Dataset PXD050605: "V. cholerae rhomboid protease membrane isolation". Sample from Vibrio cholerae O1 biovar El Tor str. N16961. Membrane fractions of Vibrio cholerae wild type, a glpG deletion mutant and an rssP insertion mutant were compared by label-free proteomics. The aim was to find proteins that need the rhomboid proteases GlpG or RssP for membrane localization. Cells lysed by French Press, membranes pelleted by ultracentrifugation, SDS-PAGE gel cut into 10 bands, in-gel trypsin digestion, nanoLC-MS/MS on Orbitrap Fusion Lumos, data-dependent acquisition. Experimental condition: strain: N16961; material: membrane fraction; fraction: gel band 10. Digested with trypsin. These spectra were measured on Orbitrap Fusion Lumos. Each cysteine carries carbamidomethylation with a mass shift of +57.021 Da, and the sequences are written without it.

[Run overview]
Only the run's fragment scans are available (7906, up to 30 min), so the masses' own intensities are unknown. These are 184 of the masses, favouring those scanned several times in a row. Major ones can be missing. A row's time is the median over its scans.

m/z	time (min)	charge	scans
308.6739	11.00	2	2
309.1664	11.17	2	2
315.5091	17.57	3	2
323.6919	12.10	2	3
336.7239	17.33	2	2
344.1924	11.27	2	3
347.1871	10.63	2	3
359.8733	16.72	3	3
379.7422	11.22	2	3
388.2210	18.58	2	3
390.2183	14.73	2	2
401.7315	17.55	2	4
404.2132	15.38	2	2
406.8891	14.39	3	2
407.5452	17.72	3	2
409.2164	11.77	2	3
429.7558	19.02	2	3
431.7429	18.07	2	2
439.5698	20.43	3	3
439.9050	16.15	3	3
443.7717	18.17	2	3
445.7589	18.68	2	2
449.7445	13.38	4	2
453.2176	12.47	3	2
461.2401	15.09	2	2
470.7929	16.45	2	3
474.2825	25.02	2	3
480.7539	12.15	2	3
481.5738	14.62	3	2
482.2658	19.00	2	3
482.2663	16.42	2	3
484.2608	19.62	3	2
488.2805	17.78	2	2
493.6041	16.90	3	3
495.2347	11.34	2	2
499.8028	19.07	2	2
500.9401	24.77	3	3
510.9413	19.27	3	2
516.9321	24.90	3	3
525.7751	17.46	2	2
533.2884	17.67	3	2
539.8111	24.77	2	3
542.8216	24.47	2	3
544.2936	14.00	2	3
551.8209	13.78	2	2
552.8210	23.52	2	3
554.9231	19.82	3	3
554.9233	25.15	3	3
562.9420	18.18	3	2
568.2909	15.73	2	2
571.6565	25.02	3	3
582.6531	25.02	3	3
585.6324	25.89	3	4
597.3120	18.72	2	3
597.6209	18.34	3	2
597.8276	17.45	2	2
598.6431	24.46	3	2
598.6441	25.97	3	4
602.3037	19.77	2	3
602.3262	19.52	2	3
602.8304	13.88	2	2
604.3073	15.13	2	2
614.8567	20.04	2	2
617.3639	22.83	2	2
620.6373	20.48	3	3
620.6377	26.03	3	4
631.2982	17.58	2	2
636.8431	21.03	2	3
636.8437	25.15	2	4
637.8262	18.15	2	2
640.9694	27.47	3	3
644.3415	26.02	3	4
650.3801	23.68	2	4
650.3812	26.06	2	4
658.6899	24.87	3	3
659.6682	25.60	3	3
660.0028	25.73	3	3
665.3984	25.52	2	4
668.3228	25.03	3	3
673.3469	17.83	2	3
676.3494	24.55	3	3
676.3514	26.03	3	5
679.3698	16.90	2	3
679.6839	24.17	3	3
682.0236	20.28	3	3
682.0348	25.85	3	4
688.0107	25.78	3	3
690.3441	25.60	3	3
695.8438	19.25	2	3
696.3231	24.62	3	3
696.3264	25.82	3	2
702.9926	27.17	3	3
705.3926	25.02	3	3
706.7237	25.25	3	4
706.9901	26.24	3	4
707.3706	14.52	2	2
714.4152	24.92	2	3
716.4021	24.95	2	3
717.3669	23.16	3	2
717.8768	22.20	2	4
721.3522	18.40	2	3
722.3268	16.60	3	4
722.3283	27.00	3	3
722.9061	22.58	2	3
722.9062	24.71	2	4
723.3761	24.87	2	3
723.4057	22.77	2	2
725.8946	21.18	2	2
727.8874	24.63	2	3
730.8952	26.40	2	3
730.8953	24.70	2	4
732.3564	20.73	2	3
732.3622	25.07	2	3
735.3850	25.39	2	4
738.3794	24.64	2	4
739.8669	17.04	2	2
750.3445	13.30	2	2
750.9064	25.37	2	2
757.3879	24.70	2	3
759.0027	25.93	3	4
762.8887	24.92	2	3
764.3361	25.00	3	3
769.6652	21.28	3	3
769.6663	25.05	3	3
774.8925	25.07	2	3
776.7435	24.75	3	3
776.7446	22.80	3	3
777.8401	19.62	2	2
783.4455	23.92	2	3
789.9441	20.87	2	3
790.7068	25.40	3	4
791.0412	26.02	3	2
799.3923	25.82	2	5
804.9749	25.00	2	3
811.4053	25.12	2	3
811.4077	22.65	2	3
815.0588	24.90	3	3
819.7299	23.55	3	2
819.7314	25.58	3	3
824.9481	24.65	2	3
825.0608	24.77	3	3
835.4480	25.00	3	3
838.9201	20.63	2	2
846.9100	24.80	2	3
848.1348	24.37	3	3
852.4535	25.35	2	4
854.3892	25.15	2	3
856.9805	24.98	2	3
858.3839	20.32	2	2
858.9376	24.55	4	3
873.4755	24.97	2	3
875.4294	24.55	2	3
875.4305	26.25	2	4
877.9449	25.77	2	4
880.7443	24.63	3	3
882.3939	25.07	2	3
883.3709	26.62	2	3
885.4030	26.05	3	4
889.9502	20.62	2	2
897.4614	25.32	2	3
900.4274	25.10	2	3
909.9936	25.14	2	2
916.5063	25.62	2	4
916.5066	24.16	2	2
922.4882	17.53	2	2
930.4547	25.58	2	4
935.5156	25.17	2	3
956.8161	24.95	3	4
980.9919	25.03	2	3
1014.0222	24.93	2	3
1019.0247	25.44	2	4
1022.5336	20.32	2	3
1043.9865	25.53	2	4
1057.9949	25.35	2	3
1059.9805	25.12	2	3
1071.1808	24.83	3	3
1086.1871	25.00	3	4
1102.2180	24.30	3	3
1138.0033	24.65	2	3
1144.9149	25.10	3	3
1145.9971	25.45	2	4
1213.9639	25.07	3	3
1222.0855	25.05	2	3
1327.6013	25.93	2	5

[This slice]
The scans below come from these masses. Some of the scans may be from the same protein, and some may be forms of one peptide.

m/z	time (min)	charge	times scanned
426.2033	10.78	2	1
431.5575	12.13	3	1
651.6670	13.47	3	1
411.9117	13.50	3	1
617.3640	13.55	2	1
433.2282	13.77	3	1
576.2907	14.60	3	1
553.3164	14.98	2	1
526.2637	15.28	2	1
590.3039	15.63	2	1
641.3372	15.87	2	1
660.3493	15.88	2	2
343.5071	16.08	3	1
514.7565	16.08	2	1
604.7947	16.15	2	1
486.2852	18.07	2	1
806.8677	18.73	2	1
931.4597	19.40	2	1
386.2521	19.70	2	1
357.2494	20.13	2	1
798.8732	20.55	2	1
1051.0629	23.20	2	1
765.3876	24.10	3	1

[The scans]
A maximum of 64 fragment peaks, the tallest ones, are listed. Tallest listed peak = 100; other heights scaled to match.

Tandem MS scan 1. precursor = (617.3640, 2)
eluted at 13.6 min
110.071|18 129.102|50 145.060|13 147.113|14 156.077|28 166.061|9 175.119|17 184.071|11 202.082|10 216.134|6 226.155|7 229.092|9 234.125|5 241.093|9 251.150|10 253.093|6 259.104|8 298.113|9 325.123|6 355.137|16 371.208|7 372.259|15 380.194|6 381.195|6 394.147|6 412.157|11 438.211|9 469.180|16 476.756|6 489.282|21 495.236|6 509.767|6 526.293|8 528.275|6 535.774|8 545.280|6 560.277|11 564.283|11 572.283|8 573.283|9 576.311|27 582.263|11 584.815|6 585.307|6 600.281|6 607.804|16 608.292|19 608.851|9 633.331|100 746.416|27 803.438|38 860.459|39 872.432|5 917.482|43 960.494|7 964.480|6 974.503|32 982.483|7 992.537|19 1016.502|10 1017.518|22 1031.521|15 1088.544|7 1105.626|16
Matches:
1. KLYQISEPKK: 90%
From: Periplasmic protein (VC_1322, Q9KSD6)
Peak annotations:
* 129.10 = y1-18
* 992.54 = y8
* 1105.63 = y9
* 372.26 = y3
* 147.11 = y1
* 608.85 = p-17(2+)

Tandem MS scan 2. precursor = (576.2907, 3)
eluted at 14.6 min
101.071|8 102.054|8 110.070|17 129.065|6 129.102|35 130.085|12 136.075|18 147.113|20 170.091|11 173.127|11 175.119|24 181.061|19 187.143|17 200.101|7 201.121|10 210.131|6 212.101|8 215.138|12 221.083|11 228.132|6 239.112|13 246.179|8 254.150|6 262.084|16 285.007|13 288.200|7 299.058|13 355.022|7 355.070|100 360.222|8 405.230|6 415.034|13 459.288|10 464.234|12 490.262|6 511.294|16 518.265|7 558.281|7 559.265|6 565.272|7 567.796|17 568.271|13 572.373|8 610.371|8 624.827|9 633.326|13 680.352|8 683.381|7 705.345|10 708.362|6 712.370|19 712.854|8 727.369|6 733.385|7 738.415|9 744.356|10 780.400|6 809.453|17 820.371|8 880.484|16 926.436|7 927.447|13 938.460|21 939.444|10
Matches:
1. NM[Oxidation]SIEQQAAQVHQVK: 99%
From: Inosine-5'-monophosphate dehydrogenase (guaB, Q9KTW3)
Peak annotations:
* 129.10 = y1-18
* 147.11 = y1
* 809.45 = y7
* 110.07 = imm(H)
* 511.29 = y4
* 880.48 = y8
* 262.08 = b2
* 633.33 = y11(2+)
* 130.09 = y1-17
* 738.42 = y6
* 624.83 = y11-17(2+)
* 101.07 = imm(Q)
* 246.18 = y2
* 610.37 = y5
* 102.05 = imm(E)
* 733.39 = y13(2+)
* 405.23 = y7(2+)

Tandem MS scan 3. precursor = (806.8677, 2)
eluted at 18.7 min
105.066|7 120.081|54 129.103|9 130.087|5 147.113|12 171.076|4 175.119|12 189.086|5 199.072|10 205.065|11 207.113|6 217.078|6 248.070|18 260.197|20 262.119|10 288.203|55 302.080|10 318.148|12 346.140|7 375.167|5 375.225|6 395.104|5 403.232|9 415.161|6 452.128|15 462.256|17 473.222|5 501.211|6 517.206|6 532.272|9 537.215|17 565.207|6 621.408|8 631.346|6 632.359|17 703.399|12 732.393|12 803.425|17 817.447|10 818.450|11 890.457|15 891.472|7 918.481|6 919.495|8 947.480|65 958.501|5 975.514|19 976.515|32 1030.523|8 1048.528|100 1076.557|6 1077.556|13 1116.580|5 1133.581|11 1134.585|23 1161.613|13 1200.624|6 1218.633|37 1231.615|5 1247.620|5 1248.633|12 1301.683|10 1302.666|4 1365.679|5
Matches:
1. SCM[Oxidation]GLTGSATVEDLR: 99%
From: Inosine-5'-monophosphate dehydrogenase (guaB, Q9KTW3)
Peak annotations:
* 1048.53 = y10
* 947.48 = y9
* 288.20 = y2
* 1218.63 = y12
* 248.07 = b2
* 803.43 = y7
* 537.22 = a5
* 452.13 = b4
* 890.46 = y8
* 1161.61 = y11
* 175.12 = y1
* 732.39 = y6
* 318.15 = int. M[Oxidation]GL
* 205.07 = int. M[Oxidation]G
* 532.27 = y4
* 403.23 = y3
* 1030.52 = y10-18
* 631.35 = y5
* 565.21 = b5
* 501.21 = b5-64
* 1200.62 = y12-18
* 395.10 = b3
* 1365.68 = y13

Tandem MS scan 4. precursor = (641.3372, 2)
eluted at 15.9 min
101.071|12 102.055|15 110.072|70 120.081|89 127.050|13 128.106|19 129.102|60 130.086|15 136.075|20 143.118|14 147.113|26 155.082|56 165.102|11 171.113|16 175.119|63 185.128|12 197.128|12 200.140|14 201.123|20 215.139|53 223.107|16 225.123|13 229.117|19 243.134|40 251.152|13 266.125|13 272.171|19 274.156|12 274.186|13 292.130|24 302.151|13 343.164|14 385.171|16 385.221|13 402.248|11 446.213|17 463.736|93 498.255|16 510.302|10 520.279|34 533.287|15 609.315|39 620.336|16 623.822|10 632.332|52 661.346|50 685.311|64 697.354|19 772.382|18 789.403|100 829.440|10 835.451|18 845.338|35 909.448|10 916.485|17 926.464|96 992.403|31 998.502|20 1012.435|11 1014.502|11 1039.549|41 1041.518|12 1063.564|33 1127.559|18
Matches:
1. EIIHQQMGGLR: 99%
From: Inosine-5'-monophosphate dehydrogenase (guaB, Q9KTW3)
Peak annotations:
* 789.40 = y7
* 926.46 = y8
* 463.74 = y8(2+)
* 110.07 = imm(H)
* 175.12 = y1
* 215.14 = a2
* 632.33 = p-18(2+)
* 661.35 = y6
* 1039.55 = y9
* 243.13 = b2
* 520.28 = y9(2+)
* 772.38 = y7-17
* 171.11 = int. GL
* 102.06 = a1
* 533.29 = y5
* 143.12 = int. GL-28
* 266.13 = int. HQ
* 385.22 = y4-17
* 225.12 = b2-18
* 251.15 = int. IH
* 101.07 = imm(Q)
* 402.25 = y4
* 909.45 = y8-17
Looks chimeric with: SGFFCPCHGSK, charge 2, m/z 642.27; its peaks: y1 147.11, b3 292.13, y6 685.31, y7 845.34, y8 992.40

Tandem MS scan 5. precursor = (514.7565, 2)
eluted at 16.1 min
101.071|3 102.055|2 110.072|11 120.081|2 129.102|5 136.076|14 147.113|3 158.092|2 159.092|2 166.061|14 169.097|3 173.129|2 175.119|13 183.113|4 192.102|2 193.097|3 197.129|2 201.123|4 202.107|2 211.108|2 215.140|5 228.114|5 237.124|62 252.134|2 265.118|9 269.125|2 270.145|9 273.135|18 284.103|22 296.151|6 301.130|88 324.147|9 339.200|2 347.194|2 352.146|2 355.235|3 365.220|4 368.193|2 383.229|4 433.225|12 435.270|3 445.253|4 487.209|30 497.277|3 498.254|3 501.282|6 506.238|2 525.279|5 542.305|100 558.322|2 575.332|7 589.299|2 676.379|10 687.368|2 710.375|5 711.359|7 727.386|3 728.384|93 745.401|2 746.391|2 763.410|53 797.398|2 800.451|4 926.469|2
Matches:
1. YHWPGNVR: 99%
From: Sigma-54 dependent transcriptional regulator (VC_0665, Q9KU59)
Peak annotations:
* 542.31 = y5
* 728.38 = y6
* 301.13 = b2
* 487.21 = b3
* 273.14 = a2
* 136.08 = imm(Y)
* 175.12 = y1
* 433.23 = y7(2+)
* 110.07 = imm(H)
* 324.15 = int. HW
* 711.36 = y6-17
* 296.15 = int. HW-28
* 525.28 = y5-17
* 445.25 = y4
* 368.19 = int. PGNV
* 269.13 = int. PGN
* 159.09 = imm(W)
* 158.09 = y1-17

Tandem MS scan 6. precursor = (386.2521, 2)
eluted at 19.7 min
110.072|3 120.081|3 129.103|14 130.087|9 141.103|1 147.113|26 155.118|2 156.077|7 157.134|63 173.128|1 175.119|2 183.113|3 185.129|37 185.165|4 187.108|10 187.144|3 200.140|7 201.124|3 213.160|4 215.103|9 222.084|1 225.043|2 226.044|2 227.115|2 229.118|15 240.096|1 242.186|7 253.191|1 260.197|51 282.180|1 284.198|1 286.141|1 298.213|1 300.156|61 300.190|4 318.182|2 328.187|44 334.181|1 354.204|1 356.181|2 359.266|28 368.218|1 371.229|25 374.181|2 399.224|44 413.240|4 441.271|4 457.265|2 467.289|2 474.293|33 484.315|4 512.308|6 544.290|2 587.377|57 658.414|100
Matches:
1. IAIDVLK: 90%
From: Uridine kinase (udk, Q9KT67)
Peak annotations:
* 658.41 = y6
* 157.13 = a2
* 300.16 = int. AID
* 587.38 = y5
* 260.20 = y2
* 399.22 = int. AIDV
* 328.19 = int. IDV
* 185.13 = b2
* 474.29 = y4
* 359.27 = y3
* 147.11 = y1
* 229.12 = int. ID
* 129.10 = y1-18
* 187.11 = int. DV-28
* 130.09 = y1-17
* 215.10 = int. DV
* 242.19 = y2-18
* 512.31 = b5
* 413.24 = b4
* 484.32 = a5
* 441.27 = int. IDVL
* 185.17 = int. VL-28
* 213.16 = int. VL
* 201.12 = int. ID-28
* 457.27 = y4-17
* 298.21 = b3

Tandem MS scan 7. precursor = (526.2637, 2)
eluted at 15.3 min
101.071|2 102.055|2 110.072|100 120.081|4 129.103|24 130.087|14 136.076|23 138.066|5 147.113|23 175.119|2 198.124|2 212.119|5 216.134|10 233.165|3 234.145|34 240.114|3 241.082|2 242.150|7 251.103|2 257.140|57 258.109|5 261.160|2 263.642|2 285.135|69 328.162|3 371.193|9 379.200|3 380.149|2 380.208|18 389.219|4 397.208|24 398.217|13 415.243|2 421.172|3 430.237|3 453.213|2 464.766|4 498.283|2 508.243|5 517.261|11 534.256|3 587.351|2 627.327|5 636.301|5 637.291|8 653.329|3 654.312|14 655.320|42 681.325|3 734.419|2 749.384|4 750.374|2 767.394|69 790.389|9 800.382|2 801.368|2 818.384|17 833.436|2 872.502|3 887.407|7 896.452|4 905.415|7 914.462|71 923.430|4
Matches:
1. HFLQEYSK: 99%
From: Sigma-54 dependent transcriptional regulator (VC_0665, Q9KU59)
Peak annotations:
* 110.07 = imm(H)
* 914.46 = y7
* 767.39 = y6
* 285.14 = b2
* 257.14 = a2
* 655.32 = b5
* 234.15 = y2
* 129.10 = y1-18
* 397.21 = y3
* 136.08 = imm(Y)
* 147.11 = y1
* 380.21 = b3-18
* 818.38 = b6
* 654.31 = y5
* 130.09 = y1-17
* 398.22 = b3
* 517.26 = p-18(2+)
* 216.13 = y2-18
* 371.19 = int. LQE
* 790.39 = a6
* 905.42 = b7
* 242.15 = int. LQ
* 887.41 = b7-18
* 636.30 = y5-18
* 258.11 = int. QE
* 627.33 = a5
* 508.24 = y4-18
* 120.08 = imm(F)
* 389.22 = int. FLQ
* 896.45 = y7-18
* 749.38 = y6-18
* 421.17 = int. QEY
* 534.26 = int. LQEY
* 379.20 = y3-18
* 233.17 = int. FL-28
* 328.16 = b5(2+)
* 102.06 = imm(E)
* 251.10 = int. YS
* 750.37 = y6-17
* 453.21 = b7(2+)
* 261.16 = int. FL
* 263.64 = b4(2+)
* 101.07 = imm(Q)

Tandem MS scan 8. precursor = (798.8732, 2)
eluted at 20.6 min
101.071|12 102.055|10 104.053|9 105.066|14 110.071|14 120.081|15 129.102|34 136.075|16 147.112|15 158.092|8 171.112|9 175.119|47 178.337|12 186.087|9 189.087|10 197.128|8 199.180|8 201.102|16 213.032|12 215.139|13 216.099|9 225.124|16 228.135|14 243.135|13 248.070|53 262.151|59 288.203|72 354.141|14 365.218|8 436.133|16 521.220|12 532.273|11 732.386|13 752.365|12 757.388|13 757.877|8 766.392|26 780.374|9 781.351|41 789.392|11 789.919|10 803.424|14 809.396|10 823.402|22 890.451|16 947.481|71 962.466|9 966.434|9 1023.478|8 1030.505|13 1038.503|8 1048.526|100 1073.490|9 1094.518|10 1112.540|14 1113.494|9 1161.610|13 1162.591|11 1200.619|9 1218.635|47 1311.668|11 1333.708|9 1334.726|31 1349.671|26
Relative to scan 3, the neutral mass is about 15.99 Da lighter. Recurring here: that scan's y4, y6, y7, y8, y9, y10, y11 and y12. Shifted by that mass: that scan's b4 to 436.13, y13 to 1349.67.
Matches:
1. SCMGLTGSATVEDLR: 99%
From: Inosine-5'-monophosphate dehydrogenase (guaB, Q9KTW3)
Peak annotations:
* 1048.53 = y10
* 288.20 = y2
* 947.48 = y9
* 248.07 = b2
* 1218.64 = y12
* 175.12 = y1
* 1349.67 = y13
* 436.13 = b4
* 890.45 = y8
* 803.42 = y7
* 1161.61 = y11
* 215.14 = int. LT
* 732.39 = y6
* 532.27 = y4
* 102.06 = imm(E)
* 171.11 = int. GL
* 216.10 = int. GSA
* 1200.62 = y12-18
* 104.05 = imm(M)
* 158.09 = y1-17
* 197.13 = int. LT-18

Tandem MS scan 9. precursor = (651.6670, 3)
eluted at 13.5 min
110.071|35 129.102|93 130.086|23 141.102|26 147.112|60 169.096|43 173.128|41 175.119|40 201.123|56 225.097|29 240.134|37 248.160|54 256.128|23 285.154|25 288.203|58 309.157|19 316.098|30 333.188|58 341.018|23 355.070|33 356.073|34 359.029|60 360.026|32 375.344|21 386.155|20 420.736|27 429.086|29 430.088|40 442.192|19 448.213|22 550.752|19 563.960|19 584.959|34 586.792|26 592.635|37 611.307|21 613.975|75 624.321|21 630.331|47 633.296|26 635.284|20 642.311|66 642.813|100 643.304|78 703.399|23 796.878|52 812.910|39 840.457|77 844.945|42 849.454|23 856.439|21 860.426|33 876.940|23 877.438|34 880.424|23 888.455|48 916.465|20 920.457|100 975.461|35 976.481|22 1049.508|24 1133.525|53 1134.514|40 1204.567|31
Matches:
1. ISGAGM[Oxidation]KESHVHDVQITK: 90%
From: Inosine-5'-monophosphate dehydrogenase (guaB, Q9KTW3)
Peak annotations:
* 920.46 = y17(2+)
* 129.10 = y1-18
* 840.46 = y7
* 613.98 = y17(3+)
* 147.11 = y1
* 201.12 = b2
* 248.16 = y2
* 796.88 = b15(2+)
* 888.46 = y17-64(2+)
* 630.33 = p-64(3+)
* 844.95 = y16-64(2+)
* 173.13 = a2
* 812.91 = y14(2+)
* 240.13 = b3-18
* 110.07 = imm(H)
* 877.44 = y16(2+) M+1
* 584.96 = y16(3+)
* 420.74 = y7(2+)
* 876.94 = y16(2+)
* 130.09 = y1-17
* 703.40 = y6

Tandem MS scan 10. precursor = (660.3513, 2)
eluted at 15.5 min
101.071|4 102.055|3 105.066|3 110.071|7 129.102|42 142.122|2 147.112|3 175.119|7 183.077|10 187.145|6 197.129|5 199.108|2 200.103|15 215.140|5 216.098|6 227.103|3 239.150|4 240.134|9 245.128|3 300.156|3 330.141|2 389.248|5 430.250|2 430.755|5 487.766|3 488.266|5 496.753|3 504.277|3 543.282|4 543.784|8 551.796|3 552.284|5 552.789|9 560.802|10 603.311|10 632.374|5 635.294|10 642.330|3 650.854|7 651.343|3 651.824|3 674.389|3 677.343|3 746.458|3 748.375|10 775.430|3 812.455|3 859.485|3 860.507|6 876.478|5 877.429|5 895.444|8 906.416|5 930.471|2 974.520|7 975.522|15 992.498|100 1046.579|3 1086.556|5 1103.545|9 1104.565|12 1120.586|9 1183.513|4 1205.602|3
Matches:
1. AQKPFISVNCR: 99%
From: Sigma-54 dependent transcriptional regulator (VC_0665, Q9KU59)
Peak annotations:
* 992.50 = y8
* 200.10 = b2
* 635.29 = y5
* 748.38 = y6
* 183.08 = b2-17
* 560.80 = y9(2+)
* 1120.59 = y9
* 895.44 = y7
* 175.12 = y1
* 552.28 = y9-17(2+)
* 877.43 = y7-18
* 101.07 = imm(Q)
* 651.34 = p-18(2+)
* 496.75 = y8(2+)
* 551.80 = y9-18(2+)
* 245.13 = int. PF

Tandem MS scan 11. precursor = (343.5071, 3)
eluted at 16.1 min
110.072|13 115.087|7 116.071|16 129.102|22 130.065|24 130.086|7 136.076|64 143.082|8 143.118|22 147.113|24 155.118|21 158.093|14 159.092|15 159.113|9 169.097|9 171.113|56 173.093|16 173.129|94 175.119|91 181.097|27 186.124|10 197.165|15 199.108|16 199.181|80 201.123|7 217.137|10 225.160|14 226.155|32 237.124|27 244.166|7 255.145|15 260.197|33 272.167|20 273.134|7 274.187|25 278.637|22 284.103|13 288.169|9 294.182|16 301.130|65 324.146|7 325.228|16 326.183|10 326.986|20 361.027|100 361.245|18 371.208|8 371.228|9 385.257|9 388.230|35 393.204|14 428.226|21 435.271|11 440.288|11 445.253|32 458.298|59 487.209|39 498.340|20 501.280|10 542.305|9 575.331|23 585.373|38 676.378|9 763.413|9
Same neutral mass as scan 5, at another charge and at about the same time. Shared peaks include that scan's b2, b3, y1, y4 and y5.
Matches:
1. YHWPGNVR: 99%
From: Sigma-54 dependent transcriptional regulator (VC_0665, Q9KU59)
Peak annotations:
* 175.12 = y1
* 301.13 = b2
* 136.08 = imm(Y)
* 487.21 = b3
* 388.23 = y3
* 445.25 = y4
* 274.19 = y2
* 428.23 = y4-17
* 159.09 = imm(W)
* 158.09 = y1-17
* 110.07 = imm(H)
* 542.31 = y5
* 371.21 = y3-17
* 273.13 = a2

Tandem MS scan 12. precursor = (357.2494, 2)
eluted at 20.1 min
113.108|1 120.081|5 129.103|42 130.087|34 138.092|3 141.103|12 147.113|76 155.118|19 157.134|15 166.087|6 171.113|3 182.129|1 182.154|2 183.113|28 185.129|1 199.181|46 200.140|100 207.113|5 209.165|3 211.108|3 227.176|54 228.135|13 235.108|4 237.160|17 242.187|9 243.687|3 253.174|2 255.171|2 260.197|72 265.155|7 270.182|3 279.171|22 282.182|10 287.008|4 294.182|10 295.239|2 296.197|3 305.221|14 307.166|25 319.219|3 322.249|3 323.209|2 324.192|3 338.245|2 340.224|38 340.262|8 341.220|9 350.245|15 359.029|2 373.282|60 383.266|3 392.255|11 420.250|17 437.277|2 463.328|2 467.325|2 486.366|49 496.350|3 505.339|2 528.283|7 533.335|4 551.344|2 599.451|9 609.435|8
Matches: unassigned

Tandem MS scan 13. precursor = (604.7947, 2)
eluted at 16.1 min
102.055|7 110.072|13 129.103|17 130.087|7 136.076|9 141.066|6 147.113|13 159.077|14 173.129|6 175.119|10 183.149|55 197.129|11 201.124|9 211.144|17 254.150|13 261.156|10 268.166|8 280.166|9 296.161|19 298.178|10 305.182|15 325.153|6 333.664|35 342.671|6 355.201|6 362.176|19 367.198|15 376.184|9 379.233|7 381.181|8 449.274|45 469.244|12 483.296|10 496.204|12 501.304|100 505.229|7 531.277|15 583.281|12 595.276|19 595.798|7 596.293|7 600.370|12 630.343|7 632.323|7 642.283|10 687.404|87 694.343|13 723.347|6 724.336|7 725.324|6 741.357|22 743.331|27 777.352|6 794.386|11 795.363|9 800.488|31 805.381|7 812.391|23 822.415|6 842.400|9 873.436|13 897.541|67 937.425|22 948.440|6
Matches:
1. GTIDQVVDSM[Oxidation]K: 90%
From: 1-acyl-sn-glycerol-3-phosphate acyltransferase (VC_2513, Q9KP63)
Peak annotations:
* 937.43 = y8
* 595.28 = y5
* 129.10 = y1-18
* 531.28 = y5-64
* 159.08 = b2
* 694.34 = y6
* 147.11 = y1
* 873.44 = y8-64
* 254.15 = b3-18
* 496.20 = y4
* 381.18 = y3
* 805.38 = y7-17
* 130.09 = y1-17
* 630.34 = y6-64
* 141.07 = b2-18

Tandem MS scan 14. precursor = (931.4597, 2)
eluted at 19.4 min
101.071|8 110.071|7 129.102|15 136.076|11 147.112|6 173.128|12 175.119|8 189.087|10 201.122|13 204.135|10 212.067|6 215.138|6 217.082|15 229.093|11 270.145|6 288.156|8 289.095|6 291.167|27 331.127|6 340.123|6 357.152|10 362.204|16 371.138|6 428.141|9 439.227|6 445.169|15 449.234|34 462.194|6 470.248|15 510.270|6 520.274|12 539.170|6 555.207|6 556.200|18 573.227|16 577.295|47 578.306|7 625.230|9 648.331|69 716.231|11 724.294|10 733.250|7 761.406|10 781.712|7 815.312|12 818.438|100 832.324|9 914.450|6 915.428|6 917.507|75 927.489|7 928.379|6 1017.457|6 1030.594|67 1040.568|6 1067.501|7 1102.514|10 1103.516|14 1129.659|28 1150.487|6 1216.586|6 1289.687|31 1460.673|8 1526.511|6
Matches:
1. SENNQCVIVGIAGASASGK: 99%
From: Uridine kinase (udk, Q9KT67)
Peak annotations:
* 818.44 = y10
* 917.51 = y11
* 648.33 = y8
* 1030.59 = y12
* 577.30 = y7
* 449.23 = y5
* 1289.69 = y14
* 1129.66 = y13
* 291.17 = y3
* 556.20 = b5-17
* 362.20 = y4
* 573.23 = b5
* 129.10 = y1-18
* 217.08 = b2
* 445.17 = b4
* 520.27 = y6
* 716.23 = b6-17
* 229.09 = int. NN
* 189.09 = a2
* 204.14 = y2
* 357.15 = int. NNQ
* 761.41 = y9
* 428.14 = b4-17
* 832.32 = b7
* 101.07 = imm(Q)
* 733.25 = b6
* 147.11 = y1
* 289.10 = int. QC
* 331.13 = b3
* 928.38 = b8-17

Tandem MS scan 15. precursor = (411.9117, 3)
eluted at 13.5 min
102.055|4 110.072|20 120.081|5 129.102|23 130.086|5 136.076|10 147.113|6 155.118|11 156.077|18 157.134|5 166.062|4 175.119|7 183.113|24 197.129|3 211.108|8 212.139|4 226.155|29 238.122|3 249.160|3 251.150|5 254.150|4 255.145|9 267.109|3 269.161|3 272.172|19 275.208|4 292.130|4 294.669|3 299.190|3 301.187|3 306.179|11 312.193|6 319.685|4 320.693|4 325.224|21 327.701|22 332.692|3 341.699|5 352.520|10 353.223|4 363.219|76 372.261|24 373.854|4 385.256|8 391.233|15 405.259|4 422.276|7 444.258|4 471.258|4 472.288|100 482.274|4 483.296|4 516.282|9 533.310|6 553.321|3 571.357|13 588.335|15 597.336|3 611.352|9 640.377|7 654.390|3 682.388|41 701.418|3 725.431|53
Matches:
1. KLYQISEPKK: 90%
From: Periplasmic protein (VC_1322, Q9KSD6)
Peak annotations:
* 372.26 = y3
* 129.10 = y1-18
* 588.34 = y5
* 136.08 = imm(Y)
* 516.28 = b4-17
* 533.31 = b4
* 147.11 = y1
* 130.09 = y1-17
* 251.15 = y4(2+)
* 483.30 = y4-18
* 471.26 = b8-18(2+)
* 102.06 = imm(E)
* 275.21 = y2
* 701.42 = y6
* 294.67 = y5(2+)
* 553.32 = y9(2+)

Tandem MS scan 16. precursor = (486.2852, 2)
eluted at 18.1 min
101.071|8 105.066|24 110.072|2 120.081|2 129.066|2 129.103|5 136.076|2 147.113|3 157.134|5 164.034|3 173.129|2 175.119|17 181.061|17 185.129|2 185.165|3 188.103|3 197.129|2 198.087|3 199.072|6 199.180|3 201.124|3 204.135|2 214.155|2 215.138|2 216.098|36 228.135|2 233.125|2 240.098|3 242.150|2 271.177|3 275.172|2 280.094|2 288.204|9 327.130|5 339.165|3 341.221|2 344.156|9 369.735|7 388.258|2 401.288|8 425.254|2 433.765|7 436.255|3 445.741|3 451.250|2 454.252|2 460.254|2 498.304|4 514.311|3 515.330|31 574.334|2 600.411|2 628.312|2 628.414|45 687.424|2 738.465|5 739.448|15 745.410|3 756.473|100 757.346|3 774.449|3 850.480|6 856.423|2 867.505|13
Matches:
1. SQQLNLLR: 99%
From: Sigma-54 dependent transcriptional regulator (VC_0665, Q9KU59)
Peak annotations:
* 756.47 = y6
* 628.41 = y5
* 216.10 = b2
* 515.33 = y4
* 175.12 = y1
* 739.45 = y6-17
* 867.51 = y7-17
* 288.20 = y2
* 344.16 = b3
* 401.29 = y3
* 101.07 = imm(Q)
* 199.07 = b2-17
* 327.13 = b3-17
* 498.30 = y4-17
* 198.09 = b2-18
* 271.18 = y2-17
* 188.10 = a2
* 228.14 = int. LN
* 242.15 = int. QL
* 341.22 = int. LNL
* 214.16 = int. QL-28

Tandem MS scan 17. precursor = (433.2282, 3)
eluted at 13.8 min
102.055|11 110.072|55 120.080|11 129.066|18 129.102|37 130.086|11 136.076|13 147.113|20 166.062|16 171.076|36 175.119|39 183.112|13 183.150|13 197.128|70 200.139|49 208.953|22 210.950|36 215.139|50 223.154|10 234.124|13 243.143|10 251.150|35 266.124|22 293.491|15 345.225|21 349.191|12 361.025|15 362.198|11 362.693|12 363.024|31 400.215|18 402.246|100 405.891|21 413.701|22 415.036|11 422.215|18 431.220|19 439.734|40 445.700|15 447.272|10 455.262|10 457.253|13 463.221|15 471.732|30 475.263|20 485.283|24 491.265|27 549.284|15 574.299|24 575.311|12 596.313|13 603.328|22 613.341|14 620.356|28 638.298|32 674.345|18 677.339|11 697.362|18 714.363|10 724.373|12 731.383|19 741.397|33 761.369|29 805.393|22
Compared with scan 4, this peptide measures about 16.00 Da heavier. Shared peaks include that scan's y1 and y4. Moved by the same mass, divided by the ion's charge: scan 4's y5 to 549.28, y6 to 677.34, y7 to 805.39, y8(2+) to 471.73.
Matches:
1. EIIHQQM[Oxidation]GGLR: 99%
From: Inosine-5'-monophosphate dehydrogenase (guaB, Q9KTW3)
Peak annotations:
* 402.25 = y4
* 110.07 = imm(H)
* 215.14 = a2
* 439.73 = y8-64(2+)
* 175.12 = y1
* 741.40 = y7-64
* 471.73 = y8(2+)
* 485.28 = y5-64
* 603.33 = b5-18
* 805.39 = y7
* 345.23 = y3
* 475.26 = b4-18
* 731.38 = b6-18
* 463.22 = y8-17(2+)
* 549.28 = y5
* 613.34 = y6-64
* 102.06 = a1
* 677.34 = y6

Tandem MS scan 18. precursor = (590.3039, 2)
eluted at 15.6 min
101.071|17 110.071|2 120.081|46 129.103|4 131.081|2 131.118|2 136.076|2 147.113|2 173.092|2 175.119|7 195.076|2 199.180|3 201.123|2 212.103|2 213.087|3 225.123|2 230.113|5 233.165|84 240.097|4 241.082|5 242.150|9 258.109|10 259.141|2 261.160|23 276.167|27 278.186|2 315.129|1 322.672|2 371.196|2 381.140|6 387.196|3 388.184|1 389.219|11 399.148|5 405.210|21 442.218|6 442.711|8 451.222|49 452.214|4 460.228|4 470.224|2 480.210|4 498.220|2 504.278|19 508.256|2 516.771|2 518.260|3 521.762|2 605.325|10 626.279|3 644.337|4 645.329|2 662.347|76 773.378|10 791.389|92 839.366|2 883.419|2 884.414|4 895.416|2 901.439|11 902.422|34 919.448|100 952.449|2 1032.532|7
Matches:
1. FLQEGTVETR: 99%
From: Sigma-54 dependent transcriptional regulator (VC_0665, Q9KU59)
Peak annotations:
* 919.45 = y8
* 791.39 = y7
* 233.17 = a2
* 662.35 = y6
* 451.22 = y8-18(2+)
* 120.08 = imm(F)
* 902.42 = y8-17
* 276.17 = y2
* 261.16 = b2
* 405.21 = y3
* 504.28 = y4
* 101.07 = imm(Q)
* 389.22 = b3
* 901.44 = y8-18
* 258.11 = int. QE
* 773.38 = y7-18
* 605.33 = y5
* 242.15 = int. LQ
* 175.12 = y1
* 1032.53 = y9
* 230.11 = int. QE-28
* 460.23 = y8(2+)
* 644.34 = y6-18
* 240.10 = int. QE-18
* 518.26 = b4
* 387.20 = y3-18
* 371.20 = int. LQE
* 508.26 = y9-17(2+)
* 201.12 = int. TV
* 516.77 = y9(2+)
* 322.67 = y6-18(2+)
* 259.14 = y2-17
* 315.13 = int. QEG
* 388.18 = y3-17

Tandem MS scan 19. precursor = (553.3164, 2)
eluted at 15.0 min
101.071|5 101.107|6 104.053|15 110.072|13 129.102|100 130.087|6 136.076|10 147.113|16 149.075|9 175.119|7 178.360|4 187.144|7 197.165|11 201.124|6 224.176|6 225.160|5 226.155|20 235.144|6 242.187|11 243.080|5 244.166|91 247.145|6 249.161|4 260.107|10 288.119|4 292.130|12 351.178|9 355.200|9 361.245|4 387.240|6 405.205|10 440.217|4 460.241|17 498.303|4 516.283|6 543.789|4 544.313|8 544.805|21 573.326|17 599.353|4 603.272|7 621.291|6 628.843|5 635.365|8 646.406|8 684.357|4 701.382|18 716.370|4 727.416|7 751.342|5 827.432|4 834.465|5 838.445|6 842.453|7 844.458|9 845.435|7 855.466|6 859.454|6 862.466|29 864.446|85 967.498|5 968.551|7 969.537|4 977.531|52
Against scan 15, the neutral mass is about 128.10 Da lighter. Shared peaks include scan 15's y1. Shifted by that mass: scan 15's y3 to 244.17 (y2 here), y5 to 460.24 (y4 here), y6 to 573.33 (y5 here).
Matches:
1. KLYQISEPK: 99%
From: Periplasmic protein (VC_1322, Q9KSD6)
Peak annotations:
* 129.10 = y1-18
* 244.17 = y2
* 864.45 = y7
* 977.53 = y8
* 862.47 = b7
* 544.81 = p-17(2+)
* 226.16 = y2-18
* 701.38 = y6
* 573.33 = y5
* 460.24 = y4
* 147.11 = y1
* 292.13 = int. YQ
* 242.19 = b2
* 136.08 = imm(Y)
* 844.46 = b7-18
* 355.20 = y3-18
* 544.31 = p-18(2+)
* 845.44 = b7-17
* 130.09 = y1-17
* 387.24 = b3-18
* 516.28 = b4-17
* 224.18 = b2-18
* 101.11 = a1
* 201.12 = int. IS
* 101.07 = imm(Q)
* 225.16 = b2-17
* 684.36 = y6-17
Looks chimeric with: MQAATGQLQQTHTLK, charge 3, m/z 552.62; its peaks: b2 260.11, y3 361.25, y4 498.30, y5 599.35, y6 727.42, y7 855.47, y8 968.55

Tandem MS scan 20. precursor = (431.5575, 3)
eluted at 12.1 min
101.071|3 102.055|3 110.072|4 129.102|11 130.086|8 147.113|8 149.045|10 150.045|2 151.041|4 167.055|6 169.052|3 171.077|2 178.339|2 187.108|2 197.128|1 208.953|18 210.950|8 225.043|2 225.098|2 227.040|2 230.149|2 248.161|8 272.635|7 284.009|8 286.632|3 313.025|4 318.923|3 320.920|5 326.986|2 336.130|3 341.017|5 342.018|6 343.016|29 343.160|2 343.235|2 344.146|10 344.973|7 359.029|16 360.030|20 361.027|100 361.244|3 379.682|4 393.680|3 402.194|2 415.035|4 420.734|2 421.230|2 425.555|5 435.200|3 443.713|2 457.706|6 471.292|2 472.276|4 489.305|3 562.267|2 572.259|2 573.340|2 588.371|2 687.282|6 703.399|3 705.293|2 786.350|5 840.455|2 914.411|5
Compared with scan 9, this peptide measures about 660.33 Da lighter. Shared peaks include that scan's y1, y2, y6, y7 and y7(2+).
Matches:
1. ESHVHDVQITK: 99%
From: Inosine-5'-monophosphate dehydrogenase (guaB, Q9KTW3)
Peak annotations:
* 129.10 = y1-18
* 344.15 = b6-18(2+)
* 248.16 = y2
* 147.11 = y1
* 130.09 = y1-17
* 687.28 = b6-18
* 457.71 = b8-18(2+)
* 425.56 = p-18(3+)
* 914.41 = b8-18
* 786.35 = b7-18
* 110.07 = imm(H)
* 472.28 = y4-17
* 435.20 = b4-18
* 361.24 = y3
* 102.06 = a1
* 286.63 = b5-18(2+)
* 336.13 = b3-18
* 393.68 = b7-18(2+)
* 489.31 = y4
* 101.07 = imm(Q)
* 703.40 = y6
* 572.26 = b5-18
* 840.46 = y7
* 588.37 = y5
* 343.24 = y3-18
* 705.29 = b6
* 420.73 = y7(2+)
* 230.15 = y2-18
* 343.16 = int. DVQ
* 471.29 = y4-18

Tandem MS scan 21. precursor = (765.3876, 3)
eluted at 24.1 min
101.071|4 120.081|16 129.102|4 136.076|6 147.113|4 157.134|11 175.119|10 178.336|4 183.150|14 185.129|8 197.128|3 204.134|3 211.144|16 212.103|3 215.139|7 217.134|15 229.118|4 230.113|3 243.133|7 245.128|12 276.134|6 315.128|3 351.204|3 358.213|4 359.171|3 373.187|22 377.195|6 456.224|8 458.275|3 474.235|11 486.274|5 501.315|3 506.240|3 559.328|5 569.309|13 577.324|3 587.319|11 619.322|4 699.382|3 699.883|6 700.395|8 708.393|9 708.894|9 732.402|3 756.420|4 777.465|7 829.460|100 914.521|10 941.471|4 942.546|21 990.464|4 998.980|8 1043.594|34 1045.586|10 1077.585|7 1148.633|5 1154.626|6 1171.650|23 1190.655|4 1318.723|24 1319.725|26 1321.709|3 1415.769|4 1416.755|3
Matches:
1. ALIDGDFNEELYHYINVLR: 99%
From: Sigma-54 dependent transcriptional regulator (VC_0665, Q9KU59)
Peak annotations:
* 1319.73 = y10
* 120.08 = imm(F)
* 157.13 = a2
* 587.32 = y9-17(2+)
* 914.52 = y7
* 175.12 = y1
* 998.98 = y16(2+)
* 185.13 = b2
* 1077.59 = y8
* 777.47 = y6
* 136.08 = imm(Y)
* 1190.66 = y9
* 990.46 = y16-17(2+)
* 941.47 = y15(2+)
* 501.32 = y4
Looks chimeric with: IPFQTLPLIEAMR, charge 2, m/z 764.93; its peaks: b2 211.14, b3 358.21, y3 377.20, b4 486.27, y4 506.24, y5 619.32, y7 829.46, y8 942.55, y9 1043.59, y10 1171.65, y11 1318.72, y12 1415.77

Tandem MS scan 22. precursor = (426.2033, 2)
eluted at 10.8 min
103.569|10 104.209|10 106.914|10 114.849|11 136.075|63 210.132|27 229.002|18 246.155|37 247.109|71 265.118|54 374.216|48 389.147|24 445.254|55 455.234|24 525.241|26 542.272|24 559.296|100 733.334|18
Matches:
1. EYNAQAR: 99%
From: Sigma-54 dependent transcriptional regulator (VC_0665, Q9KU59)
Peak annotations:
* 559.30 = y5
* 136.08 = imm(Y)
* 445.25 = y4
* 265.12 = a2
* 374.22 = y3
* 246.16 = y2
* 542.27 = y5-17
* 389.15 = b3-18

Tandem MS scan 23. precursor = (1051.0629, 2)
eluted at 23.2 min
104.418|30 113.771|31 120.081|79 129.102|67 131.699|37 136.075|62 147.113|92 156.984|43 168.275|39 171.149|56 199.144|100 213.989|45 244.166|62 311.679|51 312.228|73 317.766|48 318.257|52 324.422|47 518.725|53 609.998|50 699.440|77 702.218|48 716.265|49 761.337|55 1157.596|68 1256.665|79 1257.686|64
Matches:
1. VVLMSDTVVLDESQLDLPK: 90%
From: Sigma-54 dependent transcriptional regulator (VC_0665, Q9KU59)
Peak annotations:
* 199.14 = b2
* 147.11 = y1
* 1256.67 = y11
* 312.23 = b3
* 1157.60 = y10
* 129.10 = y1-18
* 244.17 = y2
* 171.15 = a2

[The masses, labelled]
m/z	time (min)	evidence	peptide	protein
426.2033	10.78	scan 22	EYNAQAR	Sigma-54 dependent transcriptional regulator (Q9KU59)
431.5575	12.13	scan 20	ESHVHDVQITK	guaB
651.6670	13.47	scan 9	ISGAGM[Oxidation]KESHVHDVQITK	guaB
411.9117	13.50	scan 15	KLYQISEPKK	Periplasmic protein (Q9KSD6)
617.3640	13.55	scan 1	KLYQISEPKK	Periplasmic protein (Q9KSD6)
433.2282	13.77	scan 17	EIIHQQM[Oxidation]GGLR	guaB
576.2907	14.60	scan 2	NM[Oxidation]SIEQQAAQVHQVK	guaB
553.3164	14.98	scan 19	KLYQISEPK	Periplasmic protein (Q9KSD6)
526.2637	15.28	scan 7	HFLQEYSK	Sigma-54 dependent transcriptional regulator (Q9KU59)
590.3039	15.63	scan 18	FLQEGTVETR	Sigma-54 dependent transcriptional regulator (Q9KU59)
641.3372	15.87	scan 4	EIIHQQMGGLR	guaB
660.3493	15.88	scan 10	AQKPFISVNCR	Sigma-54 dependent transcriptional regulator (Q9KU59)
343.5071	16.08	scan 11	YHWPGNVR	Sigma-54 dependent transcriptional regulator (Q9KU59)
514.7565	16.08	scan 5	YHWPGNVR	Sigma-54 dependent transcriptional regulator (Q9KU59)
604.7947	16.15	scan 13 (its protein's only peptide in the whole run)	GTIDQVVDSM[Oxidation]K	1-acyl-sn-glycerol-3-phosphate acyltransferase (Q9KP63) (rests on one peptide)
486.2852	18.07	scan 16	SQQLNLLR	Sigma-54 dependent transcriptional regulator (Q9KU59)
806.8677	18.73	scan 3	SCM[Oxidation]GLTGSATVEDLR	guaB
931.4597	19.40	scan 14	SENNQCVIVGIAGASASGK	udk
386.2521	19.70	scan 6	IAIDVLK	udk
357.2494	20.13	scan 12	unlabelled	-
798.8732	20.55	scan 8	SCMGLTGSATVEDLR	guaB
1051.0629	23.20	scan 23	VVLMSDTVVLDESQLDLPK	Sigma-54 dependent transcriptional regulator (Q9KU59)
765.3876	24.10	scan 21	ALIDGDFNEELYHYINVLR	Sigma-54 dependent transcriptional regulator (Q9KU59)

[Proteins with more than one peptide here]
- Scans 1, 15 and 19: 2 peptides of Periplasmic protein (VC_1322, Q9KSD6). These scans cover residues 62-71 of its 71 residues.
- Scans 2, 3, 4, 8, 9, 17 and 20: 5 peptides of Inosine-5'-monophosphate dehydrogenase (guaB, Q9KTW3). These scans cover residues 75-89, 431-456 and 464-481 of its 489 residues.
- Scans 5, 7, 10, 11, 16, 18, 21, 22 and 23: 8 peptides of Sigma-54 dependent transcriptional regulator (VC_0665, Q9KU59). These scans cover residues 194-204, 248-265, 286-304, 323-337, 350-357 and 366-384 of its 444 residues.
- Scans 6 and 14: 2 peptides of Uridine kinase (udk, Q9KT67). These scans cover residues 2-20 and 198-204 of its 213 residues.